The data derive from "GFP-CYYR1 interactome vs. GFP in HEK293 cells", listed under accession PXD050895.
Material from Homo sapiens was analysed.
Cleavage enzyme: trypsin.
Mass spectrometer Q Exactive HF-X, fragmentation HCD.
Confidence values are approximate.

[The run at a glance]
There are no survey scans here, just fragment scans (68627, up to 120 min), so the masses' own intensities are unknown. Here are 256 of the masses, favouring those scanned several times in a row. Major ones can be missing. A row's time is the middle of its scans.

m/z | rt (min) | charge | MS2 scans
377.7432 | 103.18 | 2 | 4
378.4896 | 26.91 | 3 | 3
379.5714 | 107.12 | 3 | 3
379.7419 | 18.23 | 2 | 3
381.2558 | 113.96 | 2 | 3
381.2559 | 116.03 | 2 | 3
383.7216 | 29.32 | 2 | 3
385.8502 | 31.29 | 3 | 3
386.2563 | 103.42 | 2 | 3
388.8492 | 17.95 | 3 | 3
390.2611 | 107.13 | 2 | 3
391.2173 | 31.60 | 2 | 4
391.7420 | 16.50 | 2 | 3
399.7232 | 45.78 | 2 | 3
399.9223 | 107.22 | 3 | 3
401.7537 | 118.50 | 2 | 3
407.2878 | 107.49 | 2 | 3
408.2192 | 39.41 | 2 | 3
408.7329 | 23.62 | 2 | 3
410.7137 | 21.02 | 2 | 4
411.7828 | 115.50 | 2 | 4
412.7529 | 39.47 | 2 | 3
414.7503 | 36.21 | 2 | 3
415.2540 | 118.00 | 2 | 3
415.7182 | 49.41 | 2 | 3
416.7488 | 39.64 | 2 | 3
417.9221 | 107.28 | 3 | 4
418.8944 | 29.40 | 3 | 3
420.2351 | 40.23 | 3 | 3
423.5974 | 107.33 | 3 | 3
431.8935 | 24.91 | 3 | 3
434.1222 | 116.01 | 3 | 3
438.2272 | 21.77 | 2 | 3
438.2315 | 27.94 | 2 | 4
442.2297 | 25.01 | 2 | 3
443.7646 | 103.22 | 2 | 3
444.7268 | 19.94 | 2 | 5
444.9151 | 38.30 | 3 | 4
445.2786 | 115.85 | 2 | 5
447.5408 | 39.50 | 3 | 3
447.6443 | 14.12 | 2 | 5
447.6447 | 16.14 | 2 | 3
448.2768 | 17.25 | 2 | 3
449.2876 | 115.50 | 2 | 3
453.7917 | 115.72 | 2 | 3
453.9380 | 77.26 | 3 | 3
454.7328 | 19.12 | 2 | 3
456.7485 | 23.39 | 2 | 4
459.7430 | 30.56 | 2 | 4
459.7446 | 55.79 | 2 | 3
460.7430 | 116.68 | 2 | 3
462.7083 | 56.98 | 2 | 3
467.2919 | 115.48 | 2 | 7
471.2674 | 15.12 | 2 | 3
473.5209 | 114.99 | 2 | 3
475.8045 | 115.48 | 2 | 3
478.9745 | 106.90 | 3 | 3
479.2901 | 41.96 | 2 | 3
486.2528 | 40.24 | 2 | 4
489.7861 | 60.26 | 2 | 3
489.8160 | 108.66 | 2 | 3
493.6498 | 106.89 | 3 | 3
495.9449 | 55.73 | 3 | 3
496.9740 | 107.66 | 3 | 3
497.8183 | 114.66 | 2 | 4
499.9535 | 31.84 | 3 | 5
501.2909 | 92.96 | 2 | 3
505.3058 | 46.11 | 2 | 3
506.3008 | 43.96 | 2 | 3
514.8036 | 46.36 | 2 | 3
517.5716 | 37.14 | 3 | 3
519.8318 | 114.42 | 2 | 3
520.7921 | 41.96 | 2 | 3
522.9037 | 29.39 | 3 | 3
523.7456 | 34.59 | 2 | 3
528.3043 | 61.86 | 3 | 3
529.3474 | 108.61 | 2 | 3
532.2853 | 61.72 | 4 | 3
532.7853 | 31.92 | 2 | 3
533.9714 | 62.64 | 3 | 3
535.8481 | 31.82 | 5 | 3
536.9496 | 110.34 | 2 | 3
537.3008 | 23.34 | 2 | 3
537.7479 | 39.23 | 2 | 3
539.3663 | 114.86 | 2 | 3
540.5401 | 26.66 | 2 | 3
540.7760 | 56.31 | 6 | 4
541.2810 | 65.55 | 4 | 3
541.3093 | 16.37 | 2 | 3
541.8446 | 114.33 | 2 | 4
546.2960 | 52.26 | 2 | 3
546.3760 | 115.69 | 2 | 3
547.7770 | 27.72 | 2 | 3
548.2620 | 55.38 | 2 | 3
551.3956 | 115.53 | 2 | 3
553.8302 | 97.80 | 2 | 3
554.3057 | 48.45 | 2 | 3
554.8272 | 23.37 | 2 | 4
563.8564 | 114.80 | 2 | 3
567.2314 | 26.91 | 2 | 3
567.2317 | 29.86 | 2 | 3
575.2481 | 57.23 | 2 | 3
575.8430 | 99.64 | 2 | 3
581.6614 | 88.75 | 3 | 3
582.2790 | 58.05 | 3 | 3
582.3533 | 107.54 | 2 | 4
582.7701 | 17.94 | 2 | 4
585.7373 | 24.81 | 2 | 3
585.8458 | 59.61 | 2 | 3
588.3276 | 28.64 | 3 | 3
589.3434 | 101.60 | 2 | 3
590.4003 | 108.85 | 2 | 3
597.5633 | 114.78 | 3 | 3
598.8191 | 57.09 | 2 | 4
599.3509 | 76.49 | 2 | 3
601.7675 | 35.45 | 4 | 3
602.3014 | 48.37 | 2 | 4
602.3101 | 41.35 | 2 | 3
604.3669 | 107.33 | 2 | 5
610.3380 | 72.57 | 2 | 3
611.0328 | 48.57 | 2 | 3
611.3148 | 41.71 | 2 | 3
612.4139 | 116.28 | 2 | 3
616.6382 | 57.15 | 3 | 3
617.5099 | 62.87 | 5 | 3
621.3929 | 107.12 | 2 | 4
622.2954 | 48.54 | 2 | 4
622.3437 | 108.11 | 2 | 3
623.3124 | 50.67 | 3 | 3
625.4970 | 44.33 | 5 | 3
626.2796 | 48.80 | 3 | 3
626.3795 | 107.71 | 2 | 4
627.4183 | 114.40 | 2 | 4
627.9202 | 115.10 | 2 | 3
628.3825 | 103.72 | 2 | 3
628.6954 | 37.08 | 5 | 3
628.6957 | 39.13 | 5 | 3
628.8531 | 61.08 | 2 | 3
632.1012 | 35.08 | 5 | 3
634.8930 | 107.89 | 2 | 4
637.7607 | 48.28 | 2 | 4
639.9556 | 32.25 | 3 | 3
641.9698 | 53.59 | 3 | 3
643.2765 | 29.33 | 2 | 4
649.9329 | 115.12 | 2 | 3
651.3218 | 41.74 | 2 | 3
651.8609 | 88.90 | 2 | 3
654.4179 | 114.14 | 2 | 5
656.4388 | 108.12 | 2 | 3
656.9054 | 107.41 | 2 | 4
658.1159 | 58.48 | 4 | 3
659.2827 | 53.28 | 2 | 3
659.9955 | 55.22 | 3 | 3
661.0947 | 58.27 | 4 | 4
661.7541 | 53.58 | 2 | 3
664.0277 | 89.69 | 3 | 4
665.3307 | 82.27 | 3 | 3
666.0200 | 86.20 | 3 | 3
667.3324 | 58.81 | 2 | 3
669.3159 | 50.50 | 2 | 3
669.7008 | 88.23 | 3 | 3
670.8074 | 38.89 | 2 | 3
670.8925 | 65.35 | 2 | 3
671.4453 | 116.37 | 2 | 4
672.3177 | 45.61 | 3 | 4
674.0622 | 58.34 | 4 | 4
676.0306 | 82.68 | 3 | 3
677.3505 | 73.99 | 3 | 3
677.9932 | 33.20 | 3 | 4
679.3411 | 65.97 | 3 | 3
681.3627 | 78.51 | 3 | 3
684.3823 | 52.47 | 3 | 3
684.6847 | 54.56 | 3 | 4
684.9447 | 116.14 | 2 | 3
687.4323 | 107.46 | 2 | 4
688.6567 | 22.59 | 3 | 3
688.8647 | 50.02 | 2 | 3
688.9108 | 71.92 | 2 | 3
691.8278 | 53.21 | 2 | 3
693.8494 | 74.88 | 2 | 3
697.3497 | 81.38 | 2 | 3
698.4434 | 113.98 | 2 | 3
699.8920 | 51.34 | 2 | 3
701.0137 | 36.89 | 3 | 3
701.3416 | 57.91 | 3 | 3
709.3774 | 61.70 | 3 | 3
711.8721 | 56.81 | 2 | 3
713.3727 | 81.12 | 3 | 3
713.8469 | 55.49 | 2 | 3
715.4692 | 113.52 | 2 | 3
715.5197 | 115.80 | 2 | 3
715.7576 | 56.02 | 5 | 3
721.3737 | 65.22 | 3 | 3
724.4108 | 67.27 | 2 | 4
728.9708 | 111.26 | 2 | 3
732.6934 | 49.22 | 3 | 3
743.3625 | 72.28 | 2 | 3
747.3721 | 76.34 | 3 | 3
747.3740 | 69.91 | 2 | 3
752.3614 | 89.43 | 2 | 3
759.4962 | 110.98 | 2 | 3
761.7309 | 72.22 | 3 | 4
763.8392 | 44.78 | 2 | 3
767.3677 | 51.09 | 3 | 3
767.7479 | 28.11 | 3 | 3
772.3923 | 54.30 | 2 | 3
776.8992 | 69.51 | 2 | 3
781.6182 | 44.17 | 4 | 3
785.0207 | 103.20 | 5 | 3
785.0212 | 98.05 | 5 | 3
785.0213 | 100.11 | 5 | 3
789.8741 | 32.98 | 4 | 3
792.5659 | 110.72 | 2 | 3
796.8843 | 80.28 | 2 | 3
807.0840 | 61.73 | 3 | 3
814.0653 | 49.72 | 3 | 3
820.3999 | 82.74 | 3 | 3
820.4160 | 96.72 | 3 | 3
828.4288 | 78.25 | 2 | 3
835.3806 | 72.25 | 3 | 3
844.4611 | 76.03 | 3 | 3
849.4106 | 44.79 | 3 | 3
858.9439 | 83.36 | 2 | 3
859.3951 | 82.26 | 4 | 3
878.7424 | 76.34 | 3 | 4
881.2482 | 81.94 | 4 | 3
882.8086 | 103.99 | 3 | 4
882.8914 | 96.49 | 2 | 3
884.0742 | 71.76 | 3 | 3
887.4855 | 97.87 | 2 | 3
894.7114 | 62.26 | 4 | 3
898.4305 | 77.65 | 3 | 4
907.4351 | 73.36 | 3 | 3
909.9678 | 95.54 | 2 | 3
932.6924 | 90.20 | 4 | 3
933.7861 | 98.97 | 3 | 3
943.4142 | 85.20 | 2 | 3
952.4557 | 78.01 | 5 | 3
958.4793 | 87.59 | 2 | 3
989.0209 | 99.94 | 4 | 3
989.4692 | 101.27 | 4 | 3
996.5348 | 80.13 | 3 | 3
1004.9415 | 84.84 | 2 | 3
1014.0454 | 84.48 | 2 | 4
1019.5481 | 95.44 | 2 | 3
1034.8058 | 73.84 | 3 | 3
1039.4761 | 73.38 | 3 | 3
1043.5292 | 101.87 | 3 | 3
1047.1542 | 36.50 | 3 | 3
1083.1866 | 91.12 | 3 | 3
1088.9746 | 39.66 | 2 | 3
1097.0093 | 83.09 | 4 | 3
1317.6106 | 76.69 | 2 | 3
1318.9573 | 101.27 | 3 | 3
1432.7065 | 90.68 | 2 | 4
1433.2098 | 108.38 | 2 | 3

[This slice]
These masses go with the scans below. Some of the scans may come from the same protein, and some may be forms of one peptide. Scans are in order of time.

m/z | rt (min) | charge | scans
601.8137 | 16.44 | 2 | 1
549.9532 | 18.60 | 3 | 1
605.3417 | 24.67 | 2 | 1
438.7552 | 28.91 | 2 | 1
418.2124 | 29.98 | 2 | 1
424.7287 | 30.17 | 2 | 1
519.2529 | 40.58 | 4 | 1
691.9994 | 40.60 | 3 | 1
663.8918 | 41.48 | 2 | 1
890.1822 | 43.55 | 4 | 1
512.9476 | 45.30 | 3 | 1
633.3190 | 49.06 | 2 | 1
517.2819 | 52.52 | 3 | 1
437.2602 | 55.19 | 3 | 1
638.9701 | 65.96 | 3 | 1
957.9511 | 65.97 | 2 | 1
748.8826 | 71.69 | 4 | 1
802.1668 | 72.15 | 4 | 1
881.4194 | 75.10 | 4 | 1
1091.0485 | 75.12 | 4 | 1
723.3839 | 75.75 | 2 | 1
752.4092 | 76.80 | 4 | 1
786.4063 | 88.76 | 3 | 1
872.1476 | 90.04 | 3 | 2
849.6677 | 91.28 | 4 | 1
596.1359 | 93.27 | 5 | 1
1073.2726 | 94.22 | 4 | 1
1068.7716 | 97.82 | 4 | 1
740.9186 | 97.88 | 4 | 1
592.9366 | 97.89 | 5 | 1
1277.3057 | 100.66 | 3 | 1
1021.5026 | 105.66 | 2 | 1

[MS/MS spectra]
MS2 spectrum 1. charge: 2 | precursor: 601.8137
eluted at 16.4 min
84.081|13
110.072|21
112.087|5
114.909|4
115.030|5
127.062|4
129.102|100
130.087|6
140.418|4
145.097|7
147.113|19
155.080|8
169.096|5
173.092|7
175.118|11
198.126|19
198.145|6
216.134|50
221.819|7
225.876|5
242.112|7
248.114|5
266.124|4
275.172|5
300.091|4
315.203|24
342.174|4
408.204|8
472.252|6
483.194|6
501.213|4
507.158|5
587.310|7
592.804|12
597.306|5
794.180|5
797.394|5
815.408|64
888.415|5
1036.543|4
Candidate sequences:
  ATSKPMGGSAPAK, 99%
Assigned peaks:
84.08,imm(K-17)
129.10,y1-18
130.09,y1-17
145.10,a2
147.11,y1
155.08,b2-18
173.09,b2
242.11,b3-18
315.20,y3
408.20,y9^2
472.25,y10^2
501.21,int PMGGSA
587.31,y7
592.80,precursor-18^2
797.39,y9-18
815.41,y9
888.42,b10

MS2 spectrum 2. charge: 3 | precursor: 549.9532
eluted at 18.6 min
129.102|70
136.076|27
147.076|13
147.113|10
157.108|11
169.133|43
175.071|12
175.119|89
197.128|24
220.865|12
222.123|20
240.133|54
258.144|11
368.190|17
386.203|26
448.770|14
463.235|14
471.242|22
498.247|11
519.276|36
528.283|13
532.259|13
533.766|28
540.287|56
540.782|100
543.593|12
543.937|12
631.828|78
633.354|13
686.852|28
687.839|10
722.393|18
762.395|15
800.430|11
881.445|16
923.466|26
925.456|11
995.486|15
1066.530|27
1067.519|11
Candidate sequences:
  EKQPVAGSEGAQYRK, 90%
Assigned peaks:
129.10,y1-18
136.08,imm(Y)
147.11,y1
240.13,b2-18
258.14,b2
368.19,b3-18
386.20,b3
498.25,y9^2
533.77,y10^2
631.83,y12^2
686.85,y13-18^2
722.39,y6
995.49,y9
1066.53,y10

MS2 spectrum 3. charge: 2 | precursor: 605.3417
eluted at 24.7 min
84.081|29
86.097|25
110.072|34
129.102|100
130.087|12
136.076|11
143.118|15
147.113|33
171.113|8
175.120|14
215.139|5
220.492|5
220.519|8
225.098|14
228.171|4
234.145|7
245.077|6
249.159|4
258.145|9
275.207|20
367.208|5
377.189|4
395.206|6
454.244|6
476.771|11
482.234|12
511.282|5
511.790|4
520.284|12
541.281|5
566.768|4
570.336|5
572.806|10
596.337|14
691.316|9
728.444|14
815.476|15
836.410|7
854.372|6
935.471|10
Candidate sequences:
  GLSHSPWAVKK, 99%
Assigned peaks:
84.08,imm(K-17)
86.10,imm(L/I)
110.07,imm(H)
129.10,y1-18
130.09,y1-17
143.12,a2
147.11,y1
171.11,b2
225.10,int SH
228.17,int VK
258.15,b3
275.21,y2
367.21,a4
377.19,b4-18
395.21,b4
454.24,a5
476.77,y8^2
482.23,b5
511.28,y9-18^2
520.28,y9^2
596.34,precursor-18^2
728.44,y6
815.48,y7
836.41,b8
935.47,b9

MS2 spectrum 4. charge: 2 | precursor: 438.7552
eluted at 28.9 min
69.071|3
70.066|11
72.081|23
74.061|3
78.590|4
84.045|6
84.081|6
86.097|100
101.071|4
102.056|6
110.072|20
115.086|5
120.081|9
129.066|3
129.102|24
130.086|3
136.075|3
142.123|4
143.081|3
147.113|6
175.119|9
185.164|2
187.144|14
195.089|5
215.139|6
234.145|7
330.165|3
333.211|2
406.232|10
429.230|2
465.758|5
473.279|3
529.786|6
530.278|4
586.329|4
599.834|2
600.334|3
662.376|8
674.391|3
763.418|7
Candidate sequences:
  LTDTLVSK, 60%
  ITSELVSK, 25%
  none of these, 15%
The evidence is split between these peptides.
Assigned peaks (top candidate):
72.08,imm(V)
74.06,imm(T)
84.08,imm(K-17)
86.10,imm(L/I)
129.10,y1-18
130.09,y1-17
147.11,y1
187.14,a2
215.14,b2
234.15,y2
330.17,b3
333.21,y3
662.38,y6
763.42,y7

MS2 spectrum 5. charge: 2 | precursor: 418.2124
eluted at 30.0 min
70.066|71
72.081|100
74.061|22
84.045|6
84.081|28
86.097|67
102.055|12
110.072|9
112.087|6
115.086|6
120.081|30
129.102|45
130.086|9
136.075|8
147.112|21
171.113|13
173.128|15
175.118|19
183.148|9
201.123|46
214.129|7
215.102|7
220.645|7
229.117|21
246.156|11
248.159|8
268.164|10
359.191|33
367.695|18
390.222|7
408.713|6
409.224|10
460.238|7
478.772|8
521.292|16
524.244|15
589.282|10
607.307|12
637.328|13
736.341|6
Candidate sequences:
  EVFPDTK, 95%
Assigned peaks:
70.07,imm(P)
72.08,imm(V)
74.06,imm(T)
84.05,imm(E-18)
84.08,imm(K-17)
102.06,a1
120.08,imm(F)
129.10,y1-18
130.09,y1-17
147.11,y1
201.12,a2
229.12,b2
248.16,y2
460.24,y4
607.31,y5

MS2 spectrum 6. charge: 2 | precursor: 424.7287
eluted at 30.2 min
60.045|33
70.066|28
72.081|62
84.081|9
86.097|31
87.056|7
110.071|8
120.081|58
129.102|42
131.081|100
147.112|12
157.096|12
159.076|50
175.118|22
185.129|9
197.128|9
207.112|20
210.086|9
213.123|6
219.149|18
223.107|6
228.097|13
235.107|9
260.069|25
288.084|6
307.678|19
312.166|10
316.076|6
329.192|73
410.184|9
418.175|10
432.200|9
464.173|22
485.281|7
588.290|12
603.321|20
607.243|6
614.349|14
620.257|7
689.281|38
Candidate sequences:
  FSPIQEK, 55%
  none of these, 45%
Assigned peaks:
60.05,imm(S)
70.07,imm(P)
84.08,imm(K-17)
86.10,imm(L/I)
120.08,imm(F)
129.10,y1-18
147.11,y1
207.11,a2
235.11,b2
307.68,y5^2
614.35,y5

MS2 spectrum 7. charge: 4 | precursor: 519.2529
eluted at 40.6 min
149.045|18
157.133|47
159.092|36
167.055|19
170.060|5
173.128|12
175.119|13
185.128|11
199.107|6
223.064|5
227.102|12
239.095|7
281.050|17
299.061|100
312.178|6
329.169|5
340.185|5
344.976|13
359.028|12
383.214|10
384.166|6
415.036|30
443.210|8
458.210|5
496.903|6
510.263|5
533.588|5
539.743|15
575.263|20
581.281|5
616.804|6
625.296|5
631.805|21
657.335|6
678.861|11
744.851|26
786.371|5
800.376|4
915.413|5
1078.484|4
Candidate sequences:
  AIWSQPELAYEEHHAHR, 99%
Assigned peaks:
157.13,a2
159.09,imm(W)
175.12,y1
185.13,b2
199.11,int PE-28
227.10,int PE
312.18,y2
329.17,y5^2
340.19,int PEL
383.21,y3
458.21,y7^2
496.90,y12^3
539.74,y8^2
575.26,y9^2
631.81,y10^2
657.34,y5
744.85,y12^2
786.37,y6
915.41,y7
1078.48,y8

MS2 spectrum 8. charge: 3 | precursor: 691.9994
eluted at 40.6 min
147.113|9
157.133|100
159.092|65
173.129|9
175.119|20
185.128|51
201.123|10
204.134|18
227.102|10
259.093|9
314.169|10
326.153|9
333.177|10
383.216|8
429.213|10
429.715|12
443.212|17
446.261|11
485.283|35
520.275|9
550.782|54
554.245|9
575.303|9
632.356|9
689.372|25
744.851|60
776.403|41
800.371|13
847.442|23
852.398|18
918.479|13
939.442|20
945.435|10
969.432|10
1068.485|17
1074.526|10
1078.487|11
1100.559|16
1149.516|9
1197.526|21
Same neutral mass as scan 7, at another charge and at about the same time. The peaks in common include that scan's b2, y1, y3, y8 and y12^2.
Candidate sequences:
  AIWSQPELAYEEHHAHR, 99%
Assigned peaks:
157.13,a2
159.09,imm(W)
175.12,y1
185.13,b2
227.10,int PE
259.09,int EE
383.22,y3
520.28,y4
744.85,y12^2
800.37,y13-17^2
852.40,y14^2
945.44,y15^2
1078.49,y8
1149.52,y9
Probably mixed in: ALEESNYELEGK (2+, m/z 691.33): y1 147.11, y2 204.13, b3 314.17, y3 333.18, b4 443.21, y4 446.26, y5 575.30, y8 939.44, y9 1068.49, y10 1197.53

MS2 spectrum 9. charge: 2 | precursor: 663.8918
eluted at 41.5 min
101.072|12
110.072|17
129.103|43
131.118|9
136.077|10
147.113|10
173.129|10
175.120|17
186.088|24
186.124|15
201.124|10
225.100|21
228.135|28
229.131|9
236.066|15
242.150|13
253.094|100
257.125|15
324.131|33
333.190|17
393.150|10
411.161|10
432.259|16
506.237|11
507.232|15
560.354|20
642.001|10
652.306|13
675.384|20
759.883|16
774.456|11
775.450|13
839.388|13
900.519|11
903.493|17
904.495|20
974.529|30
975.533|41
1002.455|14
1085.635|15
Candidate sequences:
  IQGKDLLTPVSR, 90%
Assigned peaks:
101.07,imm(Q)
175.12,y1
242.15,b2
900.52,y8
1085.64,y10
Probably mixed in: DHASIQM[Oxidation]NVAEVDKVTGR (3+, m/z 662.66): b2 253.09, b3 324.13, y3 333.19, b4 411.16, y4 432.26, y5 560.35, b6 652.31, y8 903.49, y9 974.53

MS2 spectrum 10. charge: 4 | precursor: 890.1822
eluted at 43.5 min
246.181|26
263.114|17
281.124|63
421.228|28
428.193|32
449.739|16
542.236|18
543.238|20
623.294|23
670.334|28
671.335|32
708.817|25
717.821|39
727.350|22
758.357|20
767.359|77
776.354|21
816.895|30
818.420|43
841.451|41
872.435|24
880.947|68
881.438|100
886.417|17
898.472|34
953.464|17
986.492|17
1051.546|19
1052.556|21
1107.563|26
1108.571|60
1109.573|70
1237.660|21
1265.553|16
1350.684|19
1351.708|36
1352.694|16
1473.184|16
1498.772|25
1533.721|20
Candidate sequences:
  RHEVTICNYEASANPADHRVHQVTPQTHFIS, 60%
  none of these, 40%
Assigned peaks:
623.29,b10^2
816.90,y29^4
953.46,b8

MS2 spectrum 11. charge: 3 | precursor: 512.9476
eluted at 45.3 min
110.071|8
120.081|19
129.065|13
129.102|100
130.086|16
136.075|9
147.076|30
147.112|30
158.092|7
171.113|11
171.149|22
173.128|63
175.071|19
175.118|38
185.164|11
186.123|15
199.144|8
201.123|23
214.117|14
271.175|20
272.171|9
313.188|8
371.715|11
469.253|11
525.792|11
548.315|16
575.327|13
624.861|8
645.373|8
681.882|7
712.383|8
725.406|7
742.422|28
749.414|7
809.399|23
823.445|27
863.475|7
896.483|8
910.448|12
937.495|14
Candidate sequences:
  SSNVVIKGDFETIK, 99%
Assigned peaks:
120.08,imm(F)
129.10,y1-18
130.09,y1-17
147.08,a2
147.11,y1
175.07,b2
313.19,int NVV
469.25,y8^2
525.79,y9^2
575.33,y10^2
624.86,y11^2
681.88,y12^2
809.40,y7
937.50,y8

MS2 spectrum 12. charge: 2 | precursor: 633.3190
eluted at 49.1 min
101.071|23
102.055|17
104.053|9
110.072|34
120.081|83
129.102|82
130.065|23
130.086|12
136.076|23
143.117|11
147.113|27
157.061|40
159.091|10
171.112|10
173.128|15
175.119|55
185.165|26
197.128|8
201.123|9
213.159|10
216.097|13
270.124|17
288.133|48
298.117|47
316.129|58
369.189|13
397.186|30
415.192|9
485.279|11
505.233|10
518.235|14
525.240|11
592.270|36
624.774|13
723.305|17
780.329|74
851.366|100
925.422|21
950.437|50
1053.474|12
Candidate sequences:
  VLQSEFCNAVR, 90%
Assigned peaks:
101.07,imm(Q)
102.06,imm(E)
120.08,imm(F)
175.12,y1
185.17,a2
213.16,b2
518.24,y9-18^2
925.42,y8
1053.47,y9

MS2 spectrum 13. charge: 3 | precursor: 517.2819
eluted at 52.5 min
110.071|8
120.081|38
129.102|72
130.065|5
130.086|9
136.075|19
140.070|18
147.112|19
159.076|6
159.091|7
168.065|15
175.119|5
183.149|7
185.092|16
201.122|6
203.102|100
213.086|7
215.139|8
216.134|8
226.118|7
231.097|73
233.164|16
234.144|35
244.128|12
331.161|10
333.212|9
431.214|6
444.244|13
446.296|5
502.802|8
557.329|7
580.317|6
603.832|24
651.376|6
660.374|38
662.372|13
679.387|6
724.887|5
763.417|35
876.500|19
Candidate sequences:
  TEISDKITSELVSK, 99%
Assigned peaks:
129.10,y1-18
130.09,y1-17
147.11,y1
201.12,int IS
203.10,a2
213.09,b2-18
215.14,y4-17^2
216.13,y2-18
231.10,b2
234.14,y2
244.13,int DK
331.16,int SDK
333.21,y3
431.21,b4
444.24,int ISDK
446.30,y4
502.80,y9^2
557.33,y5-18
603.83,y11^2
660.37,y12^2
662.37,y6
724.89,y13^2
763.42,y7
876.50,y8

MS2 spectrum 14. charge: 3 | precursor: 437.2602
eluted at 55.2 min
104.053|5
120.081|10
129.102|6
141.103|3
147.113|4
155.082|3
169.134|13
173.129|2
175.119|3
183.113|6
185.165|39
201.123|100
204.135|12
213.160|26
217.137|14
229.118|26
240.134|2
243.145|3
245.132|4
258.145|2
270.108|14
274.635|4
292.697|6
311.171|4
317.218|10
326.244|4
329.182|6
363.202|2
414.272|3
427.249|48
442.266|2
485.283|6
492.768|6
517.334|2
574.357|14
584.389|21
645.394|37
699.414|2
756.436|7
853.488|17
Candidate sequences:
  LVIVSPRCTPPK, 90%
Assigned peaks:
129.10,y1-18
147.11,y1
185.17,a2
213.16,b2
326.24,b3
442.27,y4
485.28,b9^2
492.77,y9^2

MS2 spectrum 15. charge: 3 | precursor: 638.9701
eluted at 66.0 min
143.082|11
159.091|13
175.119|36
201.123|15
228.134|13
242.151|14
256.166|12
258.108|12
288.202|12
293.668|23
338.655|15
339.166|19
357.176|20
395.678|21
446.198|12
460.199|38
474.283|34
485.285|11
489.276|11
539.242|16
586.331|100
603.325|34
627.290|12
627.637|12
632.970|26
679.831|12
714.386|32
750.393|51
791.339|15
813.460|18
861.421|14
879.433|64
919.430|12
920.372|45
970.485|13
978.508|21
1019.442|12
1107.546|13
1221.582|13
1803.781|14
Candidate sequences:
  QGEEIHNEVEFEWLR, 99%
Assigned peaks:
159.09,imm(W)
175.12,y1
288.20,y2
338.66,b6-18^2
395.68,b7-18^2
460.20,b8-18^2
474.28,y3
539.24,b5-18
603.33,y4
632.97,precursor-18^3
679.83,y10^2
750.39,y5
791.34,b7-17
861.42,y6-18
879.43,y6
920.37,b8-17
978.51,y7
1019.44,b9-17
1107.55,y8
1221.58,y9

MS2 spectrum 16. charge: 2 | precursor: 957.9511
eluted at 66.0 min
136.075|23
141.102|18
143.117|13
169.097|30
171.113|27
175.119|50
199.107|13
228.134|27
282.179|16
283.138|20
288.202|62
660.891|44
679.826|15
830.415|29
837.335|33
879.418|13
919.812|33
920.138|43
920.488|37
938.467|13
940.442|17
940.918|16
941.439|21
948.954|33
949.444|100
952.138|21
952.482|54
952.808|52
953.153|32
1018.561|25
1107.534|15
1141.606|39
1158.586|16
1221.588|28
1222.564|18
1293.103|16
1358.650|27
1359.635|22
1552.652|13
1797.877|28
The same neutral mass as scan 15, in a different charge state and at about the same time. Shared peaks include that scan's y1, y2, y8, y9 and y10^2.
Candidate sequences:
  QGEEIHNEVEFEWLR, 90%
Assigned peaks:
175.12,y1
288.20,y2
679.83,y10^2
948.95,precursor-18^2
949.44,precursor-17^2
1107.53,y8
1221.59,y9
1358.65,y10

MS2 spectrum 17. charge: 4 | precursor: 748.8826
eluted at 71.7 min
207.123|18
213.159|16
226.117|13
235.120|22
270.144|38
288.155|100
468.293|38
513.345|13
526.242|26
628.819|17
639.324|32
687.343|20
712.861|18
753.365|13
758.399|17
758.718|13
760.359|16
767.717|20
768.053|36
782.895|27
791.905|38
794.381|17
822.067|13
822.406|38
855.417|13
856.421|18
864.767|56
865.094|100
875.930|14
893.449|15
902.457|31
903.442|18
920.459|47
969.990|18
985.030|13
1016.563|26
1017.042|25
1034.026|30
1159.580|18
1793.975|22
Candidate sequences:
  VLTHFFEREPPAASWAVQPHYQLPTA, 90%
Assigned peaks:
207.12,int PH-28
213.16,b2
226.12,int QP
235.12,int PH
270.14,y3-18
288.16,y3
526.24,int QPHY
628.82,b10^2
639.32,int PHYQL
712.86,b12^2
767.72,b20^3
768.05,b20^3 13C
782.90,b14-18^2
791.91,b14^2
822.07,b21^3
856.42,b7-18
864.77,b22^3
865.09,b22^3 13C
875.93,b15-18^2
902.46,b23^3
920.46,b16^2
969.99,b17^2
1034.03,b18^2
1159.58,b9

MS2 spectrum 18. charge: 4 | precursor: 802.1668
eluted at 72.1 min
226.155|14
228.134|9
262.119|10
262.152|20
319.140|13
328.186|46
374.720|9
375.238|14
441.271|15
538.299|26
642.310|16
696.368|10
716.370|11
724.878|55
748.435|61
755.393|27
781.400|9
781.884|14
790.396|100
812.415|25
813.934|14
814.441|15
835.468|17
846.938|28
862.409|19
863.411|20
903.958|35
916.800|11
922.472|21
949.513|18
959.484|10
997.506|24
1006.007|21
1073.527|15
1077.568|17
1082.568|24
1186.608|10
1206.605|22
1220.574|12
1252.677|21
Candidate sequences:
  VVELPKTEEGLGFNIMGGKEQNSPIYISR, 99%
Assigned peaks:
226.16,int PK
228.13,int NI
262.12,int FN
262.15,y2
319.14,int GFN
328.19,b3
374.72,y6^2
375.24,y3
441.27,b4
538.30,y4
642.31,int PKTEEG
696.37,y12^2
716.37,y13-17^2
724.88,y13^2
748.44,y6
781.40,y14-18^2
781.88,y14-17^2
790.40,y14^2
813.93,b15^2
814.44,b15^2 13C
835.47,y7
846.94,y15^2
903.96,y16^2
922.47,y25^3
949.51,y8
997.51,y18-17^2
1006.01,y18^2
1077.57,y9
1082.57,b10
1206.61,y10
1252.68,b12

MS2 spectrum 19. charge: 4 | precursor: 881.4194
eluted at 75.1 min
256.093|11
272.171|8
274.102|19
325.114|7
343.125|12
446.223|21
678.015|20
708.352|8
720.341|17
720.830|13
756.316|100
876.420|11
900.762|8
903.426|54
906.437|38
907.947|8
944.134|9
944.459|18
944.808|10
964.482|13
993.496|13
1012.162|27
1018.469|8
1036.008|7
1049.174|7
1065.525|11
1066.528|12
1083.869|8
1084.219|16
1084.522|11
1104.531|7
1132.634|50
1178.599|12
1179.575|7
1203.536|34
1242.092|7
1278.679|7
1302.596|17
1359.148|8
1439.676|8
Candidate sequences:
  DASSQGFLPHFQHFATQAIHVGQDPEQWTSR, 90%
Assigned peaks:
256.09,b3-18
274.10,b3
343.13,b4-18
720.34,y12^2
876.42,y15^2
903.43,b9
906.44,b25^3
944.13,y24^3
1012.16,y26^3
1018.47,y8
1036.01,y18^2
1083.87,y28^3
1104.53,y19^2
1203.54,y10
1242.09,y21^2
1302.60,y11
1359.15,b25^2
1439.68,y12

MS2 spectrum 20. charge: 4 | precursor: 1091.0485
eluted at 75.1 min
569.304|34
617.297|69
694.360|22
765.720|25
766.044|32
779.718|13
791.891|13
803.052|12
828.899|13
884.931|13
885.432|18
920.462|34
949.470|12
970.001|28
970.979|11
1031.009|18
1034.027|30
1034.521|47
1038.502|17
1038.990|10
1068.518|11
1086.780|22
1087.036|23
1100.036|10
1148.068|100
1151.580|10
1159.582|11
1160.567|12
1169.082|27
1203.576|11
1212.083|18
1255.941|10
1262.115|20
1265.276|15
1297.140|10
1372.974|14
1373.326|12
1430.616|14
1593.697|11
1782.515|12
Against scan 17, the neutral mass is about 1368.66 Da heavier. Recurring here: scan 17's b9, b14^2, b16^2, b17^2 and b18^2.
Candidate sequences:
  VLTHFFEREPPAASWAVQPHYQLPTAFRAEWEPPEAR, 90%
Assigned peaks:
569.30,y5
765.72,y19^3
791.89,b14^2
828.90,y14^2
884.93,b15^2
885.43,y15^2
920.46,b16^2
949.47,y16^2
970.00,b17^2
1031.01,y17^2
1034.03,b18^2
1034.52,b18^2 13C
1086.78,precursor-17^4
1087.04,precursor-17^4 13C
1148.07,y19^2
1159.58,b9
1203.58,y20-17^2
1212.08,y20^2
1297.14,y22^2

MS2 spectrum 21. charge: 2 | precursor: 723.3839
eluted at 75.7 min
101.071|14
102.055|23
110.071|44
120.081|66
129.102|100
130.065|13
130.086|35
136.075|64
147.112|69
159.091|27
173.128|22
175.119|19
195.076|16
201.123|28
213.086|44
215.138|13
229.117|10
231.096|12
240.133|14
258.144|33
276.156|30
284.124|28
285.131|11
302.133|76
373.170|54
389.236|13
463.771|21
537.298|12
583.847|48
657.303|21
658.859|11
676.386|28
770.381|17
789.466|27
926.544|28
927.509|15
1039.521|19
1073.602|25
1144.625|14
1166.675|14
Candidate sequences:
  [Acetyl]-STAAFHISSLLEK, 99%
Assigned peaks:
102.06,a1
110.07,imm(H)
120.08,imm(F)
129.10,y1-18
130.09,y1-17
147.11,y1
173.13,int IS-28
201.12,int IS
213.09,b2-18
231.10,b2
258.14,y2-18
276.16,y2
284.12,b3-18
285.13,int FH
302.13,b3
373.17,b4
389.24,y3
463.77,y8^2
537.30,y9^2
657.30,b6
658.86,y12^2
676.39,y6
770.38,b7
789.47,y7
926.54,y8
1039.52,b10-18
1073.60,y9
1144.63,y10

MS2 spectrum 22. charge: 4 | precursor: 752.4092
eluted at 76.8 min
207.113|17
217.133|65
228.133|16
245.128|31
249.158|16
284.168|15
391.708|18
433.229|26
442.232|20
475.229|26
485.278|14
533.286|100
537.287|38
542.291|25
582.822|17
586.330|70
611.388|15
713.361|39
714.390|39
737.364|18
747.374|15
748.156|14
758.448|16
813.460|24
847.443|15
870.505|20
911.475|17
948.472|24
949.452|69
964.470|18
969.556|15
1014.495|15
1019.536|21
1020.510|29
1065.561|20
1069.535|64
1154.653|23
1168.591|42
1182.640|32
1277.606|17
Candidate sequences:
  LILREASSVSEELHKEVQEAFLTLHK, 90%
Assigned peaks:
284.17,y2
485.28,b9^2
611.39,y5
714.39,b13^2
748.16,precursor-17^4
758.45,y6
870.51,b8
911.48,b16^2
969.56,b9
1019.54,y17^2
1168.59,b11-17

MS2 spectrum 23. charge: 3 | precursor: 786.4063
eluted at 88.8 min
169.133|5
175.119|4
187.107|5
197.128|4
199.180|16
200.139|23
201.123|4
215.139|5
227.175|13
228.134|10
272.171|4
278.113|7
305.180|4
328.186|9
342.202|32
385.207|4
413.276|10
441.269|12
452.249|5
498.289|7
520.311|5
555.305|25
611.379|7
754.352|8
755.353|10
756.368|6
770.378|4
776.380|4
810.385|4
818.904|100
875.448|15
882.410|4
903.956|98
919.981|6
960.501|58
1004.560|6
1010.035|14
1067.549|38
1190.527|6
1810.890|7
Candidate sequences:
  AAYNVTLLNFMDPQKMPYLK, 90%
Assigned peaks:
520.31,y4
756.37,y12^2
919.98,y15^2
960.50,b9
1004.56,y8
Probably mixed in: NISANEFLEFGSYQGNMFGTK (3+, m/z 785.36): b2 228.13, y3 305.18, y4 452.25, y7 754.35, y8 882.41

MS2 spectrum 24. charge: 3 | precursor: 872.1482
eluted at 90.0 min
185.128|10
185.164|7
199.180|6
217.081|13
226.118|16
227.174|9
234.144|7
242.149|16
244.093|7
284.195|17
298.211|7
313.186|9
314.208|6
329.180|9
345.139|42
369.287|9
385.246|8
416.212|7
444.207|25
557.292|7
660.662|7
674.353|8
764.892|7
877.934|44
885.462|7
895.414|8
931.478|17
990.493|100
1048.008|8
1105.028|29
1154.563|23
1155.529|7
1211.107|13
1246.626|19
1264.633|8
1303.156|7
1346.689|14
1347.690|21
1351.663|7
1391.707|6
Candidate sequences:
  AVAALLTIPEVGKSPIMADFSSQIR, 60%
  none of these, 40%
Assigned peaks:
242.15,b3
313.19,b4
931.48,y17^2
1246.63,y11-18
1264.63,y11
1351.66,y12

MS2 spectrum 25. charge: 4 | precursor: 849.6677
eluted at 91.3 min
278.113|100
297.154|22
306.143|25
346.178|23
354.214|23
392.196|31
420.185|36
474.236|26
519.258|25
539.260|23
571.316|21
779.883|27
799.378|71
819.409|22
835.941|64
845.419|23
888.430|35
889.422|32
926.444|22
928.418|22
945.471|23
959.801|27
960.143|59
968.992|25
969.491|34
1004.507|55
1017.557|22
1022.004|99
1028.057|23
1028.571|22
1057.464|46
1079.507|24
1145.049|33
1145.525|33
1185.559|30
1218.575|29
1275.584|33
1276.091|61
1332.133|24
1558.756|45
Candidate sequences:
  AAYNVTLLNFMDPQKMPYLKEEPYFGMGK, 99%
Assigned peaks:
278.11,int YN
306.14,b3
354.21,int PQK
392.20,y4
420.19,b4
519.26,b5
539.26,y5
779.88,y13^2
799.38,y7
888.43,y22^3
928.42,y8
959.80,y24^3
960.14,y24^3 13C
1022.00,y17^2
1057.46,y9
1079.51,y18^2
1145.05,y19^2
1185.56,y10
1218.58,y20^2
1275.58,y21^2
1276.09,y21^2 13C
1332.13,y22^2
1558.76,y13

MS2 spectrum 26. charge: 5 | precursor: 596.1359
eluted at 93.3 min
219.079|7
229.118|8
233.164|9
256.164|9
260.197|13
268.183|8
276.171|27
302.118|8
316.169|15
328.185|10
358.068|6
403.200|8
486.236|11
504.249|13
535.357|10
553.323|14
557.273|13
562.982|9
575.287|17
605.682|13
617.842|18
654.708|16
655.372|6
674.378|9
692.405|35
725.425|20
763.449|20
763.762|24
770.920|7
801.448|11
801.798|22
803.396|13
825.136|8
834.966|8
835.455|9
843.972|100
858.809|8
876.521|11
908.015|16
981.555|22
Candidate sequences:
  ALAM[Oxidation]TALDVIFKPELLEGIREDFKLK, 99%
Assigned peaks:
219.08,int AM[Oxidation]
229.12,int LD
256.16,b3
260.20,y2
268.18,y4^2
276.17,int FK
328.19,int LDV
403.20,b4
486.24,b5-18
504.25,b5
535.36,y4
553.32,y9^2
557.27,b6-18
562.98,y14^3
575.29,b6
605.68,y15^3
617.84,y10^2
654.71,y16^3
674.38,y11^2
692.41,y17^3
725.43,y18^3
763.76,y19^3
801.45,y20^3
803.40,b8
825.14,y21^3
834.97,y14-18^2
835.46,y14-17^2
843.97,y14^2
858.81,y22^3
908.02,y15^2
981.56,y16^2

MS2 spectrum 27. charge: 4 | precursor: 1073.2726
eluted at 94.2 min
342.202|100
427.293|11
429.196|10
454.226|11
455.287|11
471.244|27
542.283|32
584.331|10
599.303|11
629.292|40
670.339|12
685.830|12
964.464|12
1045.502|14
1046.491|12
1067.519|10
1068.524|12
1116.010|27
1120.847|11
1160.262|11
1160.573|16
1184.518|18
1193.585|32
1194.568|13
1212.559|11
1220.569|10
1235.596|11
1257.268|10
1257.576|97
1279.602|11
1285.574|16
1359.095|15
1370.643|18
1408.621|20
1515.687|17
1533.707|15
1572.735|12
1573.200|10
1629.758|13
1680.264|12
Candidate sequences:
  IDLIEAGAFTNLDVVFMAHPSQENAAYLPDM[Oxidation]AEHDVTVK selected as M+2, 80%
  IDLIEAGAFTN[Deamidated]LDVVFMAHPSQENAAYLPDM[Oxidation]AEHDVTVK selected as M+1, 5%
The 1 Da shift has two readings: isotope or deamidation.
Assigned peaks (top candidate):
342.20,b3
427.29,a4
455.29,b4
471.24,int DLIE
584.33,b5
629.29,y11^2
685.83,y12^2
1045.50,y9
1068.52,precursor-17^4
1116.01,y20^2
1235.60,y34^3
1257.58,y11
1285.57,y23^2
1359.10,y24^2
1370.64,y12
1515.69,y27^2
1533.71,y13

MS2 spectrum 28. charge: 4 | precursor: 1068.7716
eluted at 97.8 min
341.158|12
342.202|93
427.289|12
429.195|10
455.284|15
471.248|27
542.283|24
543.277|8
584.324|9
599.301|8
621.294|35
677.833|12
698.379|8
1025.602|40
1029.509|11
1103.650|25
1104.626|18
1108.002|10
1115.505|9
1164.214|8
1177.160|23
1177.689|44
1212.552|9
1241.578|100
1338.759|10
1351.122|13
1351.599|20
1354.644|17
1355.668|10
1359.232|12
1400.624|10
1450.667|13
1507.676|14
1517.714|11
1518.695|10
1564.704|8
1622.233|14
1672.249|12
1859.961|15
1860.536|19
Candidate sequences:
  IDLIEAGAFTNLDVVFMAHPSQENAAYLPDMAEHDVTVK, 90%
Assigned peaks:
342.20,b3
427.29,a4
455.28,b4
584.32,b5
621.29,y11^2
677.83,y12^2
698.38,y6
1029.51,y9
1108.00,y20^2
1241.58,y11
1351.12,y24^2
1354.64,y12
1355.67,b13-18
1400.62,y25^2
1450.67,b27-18^2
1507.68,y27^2
1517.71,y13

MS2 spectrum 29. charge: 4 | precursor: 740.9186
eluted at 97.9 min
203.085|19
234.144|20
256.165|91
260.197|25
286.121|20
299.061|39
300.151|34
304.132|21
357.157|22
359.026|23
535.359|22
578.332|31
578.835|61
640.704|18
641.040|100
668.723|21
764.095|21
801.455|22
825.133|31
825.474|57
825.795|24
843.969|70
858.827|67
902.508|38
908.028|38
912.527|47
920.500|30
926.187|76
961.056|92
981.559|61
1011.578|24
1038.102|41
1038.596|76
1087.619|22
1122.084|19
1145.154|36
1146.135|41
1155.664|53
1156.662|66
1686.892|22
Against scan 26, the neutral mass is about 16.00 Da lighter. Recurring here: scan 26's y2, y4, y14^2, y15^2, y16^2, y20^3, y21^3 and y22^3.
Candidate sequences:
  ALAMTALDVIFKPELLEGIREDFKLK, 99%
Assigned peaks:
256.17,b3
260.20,y2
286.12,int AMT-18
304.13,int AMT
535.36,y4
801.46,y20^3
825.13,y21^3
825.47,y21^3 13C
843.97,y14^2
858.83,y22^3
902.51,y23^3
908.03,y15^2
926.19,y24^3
981.56,y16^2
1038.10,y17^2
1038.60,y17^2 13C
1087.62,y18^2
1145.15,y19^2

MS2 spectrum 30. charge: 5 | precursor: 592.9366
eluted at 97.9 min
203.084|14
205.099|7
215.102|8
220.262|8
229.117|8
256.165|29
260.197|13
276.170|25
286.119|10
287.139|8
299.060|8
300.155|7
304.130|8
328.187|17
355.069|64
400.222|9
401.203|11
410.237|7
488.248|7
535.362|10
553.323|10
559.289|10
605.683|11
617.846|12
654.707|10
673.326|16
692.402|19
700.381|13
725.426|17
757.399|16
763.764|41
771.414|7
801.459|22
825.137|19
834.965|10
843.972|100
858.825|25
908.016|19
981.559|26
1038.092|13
Same neutral mass as scan 29, in a different charge state and at about the same time. The peaks in common include scan 29's y4, y14^2, y15^2, y16^2, y17^2, y20^3, y21^3 and y22^3.
Candidate sequences:
  ALAMTALDVIFKPELLEGIREDFKLK, 99%
Assigned peaks:
203.08,int AM
215.10,int DV
229.12,int LD
256.17,b3
260.20,y2
276.17,int FK
286.12,int AMT-18
300.16,int ALD
304.13,int AMT
328.19,int LDV
401.20,int TALD
488.25,b5
535.36,y4
553.32,y9^2
559.29,b6
605.68,y15^3
617.85,y10^2
654.71,y16^3
692.40,y17^3
725.43,y18^3
763.76,y19^3
801.46,y20^3
825.14,y21^3
834.97,y14-18^2
843.97,y14^2
858.83,y22^3
908.02,y15^2
981.56,y16^2
1038.09,y17^2

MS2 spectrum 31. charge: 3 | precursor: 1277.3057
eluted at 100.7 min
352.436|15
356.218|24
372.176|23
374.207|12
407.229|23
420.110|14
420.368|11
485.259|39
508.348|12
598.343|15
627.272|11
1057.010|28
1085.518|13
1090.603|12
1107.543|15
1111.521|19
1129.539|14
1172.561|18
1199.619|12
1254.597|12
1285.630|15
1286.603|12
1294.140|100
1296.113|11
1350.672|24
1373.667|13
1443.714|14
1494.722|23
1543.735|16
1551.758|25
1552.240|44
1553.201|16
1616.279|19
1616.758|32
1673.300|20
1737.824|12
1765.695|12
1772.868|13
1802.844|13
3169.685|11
Candidate sequences:
  LLEELEDTWLPYLTPKDDEFYQQWQLKYPK selected as M+1, 90%
Assigned peaks:
356.22,b3
372.18,int LEE
374.21,int LPY
407.23,y3
485.26,b4
598.34,b5
1057.01,y16^2
1090.60,y8
1107.54,y17^2
1111.52,b9-18
1129.54,b9
1285.63,y20-17^2
1294.14,y20^2
1350.67,y21^2
1443.71,y22^2
1551.76,y24^2
1616.28,y25^2
1772.87,y13

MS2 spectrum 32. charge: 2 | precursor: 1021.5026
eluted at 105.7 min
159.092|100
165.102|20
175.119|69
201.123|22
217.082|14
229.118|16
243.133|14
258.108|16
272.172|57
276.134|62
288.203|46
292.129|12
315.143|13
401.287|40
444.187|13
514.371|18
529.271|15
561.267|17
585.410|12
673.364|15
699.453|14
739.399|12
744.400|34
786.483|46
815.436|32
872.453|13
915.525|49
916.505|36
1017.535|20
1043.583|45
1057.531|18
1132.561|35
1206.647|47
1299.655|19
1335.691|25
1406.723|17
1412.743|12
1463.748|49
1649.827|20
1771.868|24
Candidate sequences:
  SEVNPARMGPSVGSQQELR, 60%
  none of these, 40%
Assigned peaks:
175.12,y1
217.08,b2
288.20,y2
673.36,y5

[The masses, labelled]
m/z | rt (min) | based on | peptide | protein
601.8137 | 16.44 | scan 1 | ATSKPMGGSAPAK | CKAP5
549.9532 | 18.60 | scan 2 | EKQPVAGSEGAQYRK | TES
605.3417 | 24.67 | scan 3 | GLSHSPWAVKK | PBK
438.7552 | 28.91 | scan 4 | LTDTLVSK (uncertain) | KTN1, if the peptide is right
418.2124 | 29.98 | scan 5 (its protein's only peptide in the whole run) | EVFPDTK | SMPDL3B (rests on one peptide)
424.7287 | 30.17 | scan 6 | FSPIQEK (uncertain) | BUB1, if the peptide is right
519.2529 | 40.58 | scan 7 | AIWSQPELAYEEHHAHR | PM20D2
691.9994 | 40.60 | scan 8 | AIWSQPELAYEEHHAHR | PM20D2
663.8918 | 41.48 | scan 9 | IQGKDLLTPVSR | FTO
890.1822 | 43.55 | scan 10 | RHEVTICNYEASANPADHRVHQVTPQTHFIS (uncertain) | PITHD1, if the peptide is right
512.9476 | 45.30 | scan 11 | SSNVVIKGDFETIK | PBK
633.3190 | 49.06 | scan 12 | VLQSEFCNAVR | LIN7C
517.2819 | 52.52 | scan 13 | TEISDKITSELVSK | CKAP5
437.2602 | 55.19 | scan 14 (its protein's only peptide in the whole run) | LVIVSPRCTPPK | PTCH1 (rests on one peptide)
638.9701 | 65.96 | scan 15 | QGEEIHNEVEFEWLR | FTO
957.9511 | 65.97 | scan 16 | QGEEIHNEVEFEWLR | FTO
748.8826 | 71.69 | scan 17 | VLTHFFEREPPAASWAVQPHYQLPTA | PM20D2
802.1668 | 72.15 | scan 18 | VVELPKTEEGLGFNIMGGKEQNSPIYISR | LIN7C
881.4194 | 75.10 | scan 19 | DASSQGFLPHFQHFATQAIHVGQDPEQWTSR | CTH
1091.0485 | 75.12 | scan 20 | VLTHFFEREPPAASWAVQPHYQLPTAFRAEWEPPEAR | PM20D2
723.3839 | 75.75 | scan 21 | [Acetyl]-STAAFHISSLLEK | CAND2
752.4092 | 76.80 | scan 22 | LILREASSVSEELHKEVQEAFLTLHK | FTO
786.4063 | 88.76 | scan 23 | AAYNVTLLNFMDPQKMPYLK | FTO
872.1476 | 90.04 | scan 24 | AVAALLTIPEVGKSPIMADFSSQIR (uncertain) | CAND2, if the peptide is right
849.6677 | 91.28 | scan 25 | AAYNVTLLNFMDPQKMPYLKEEPYFGMGK | FTO
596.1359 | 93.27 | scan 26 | ALAM[Oxidation]TALDVIFKPELLEGIREDFKLK | PM20D2
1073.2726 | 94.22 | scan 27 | IDLIEAGAFTNLDVVFMAHPSQENAAYLPDM[Oxidation]AEHDVTVK selected as M+2 (uncertain) | PM20D2
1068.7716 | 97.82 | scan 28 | IDLIEAGAFTNLDVVFMAHPSQENAAYLPDMAEHDVTVK | PM20D2
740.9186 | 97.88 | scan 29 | ALAMTALDVIFKPELLEGIREDFKLK | PM20D2
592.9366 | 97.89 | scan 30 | ALAMTALDVIFKPELLEGIREDFKLK | PM20D2
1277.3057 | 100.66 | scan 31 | LLEELEDTWLPYLTPKDDEFYQQWQLKYPK selected as M+1 | FTO
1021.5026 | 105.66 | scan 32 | SEVNPARMGPSVGSQQELR (uncertain) | BUB1, if the peptide is right

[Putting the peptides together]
- Scans 1 and 13: 2 peptides of Cytoskeleton-associated protein 5 (CKAP5, Q14008). These scans cover residues 855-868 and 1090-1102 of its 2032 residues.
- Scans 3 and 11: 2 peptides of Lymphokine-activated killer T-cell-originated protein kinase (PBK, Q96KB5). These scans cover residues 55-65 and 170-183 of its 322 residues.
- Scans 7, 8, 17, 20, 26, 27, 28, 29 and 30: 5 peptides of Xaa-Arg dipeptidase (PM20D2, Q8IYS1). These scans cover residues 44-97, 171-209 and 400-425 of its 436 residues.
- Scans 9, 15, 16, 22, 23, 25 and 31: 6 peptides of Alpha-ketoglutarate-dependent dioxygenase FTO (FTO, Q9C0B1). These scans cover residues 19-74, 85-96, 197-225 and 366-380 of its 505 residues.
- Scans 12 and 18: 2 peptides of Protein lin-7 homolog C (LIN7C, Q9NUP9). These scans cover residues 41-51 and 93-121 of its 197 residues.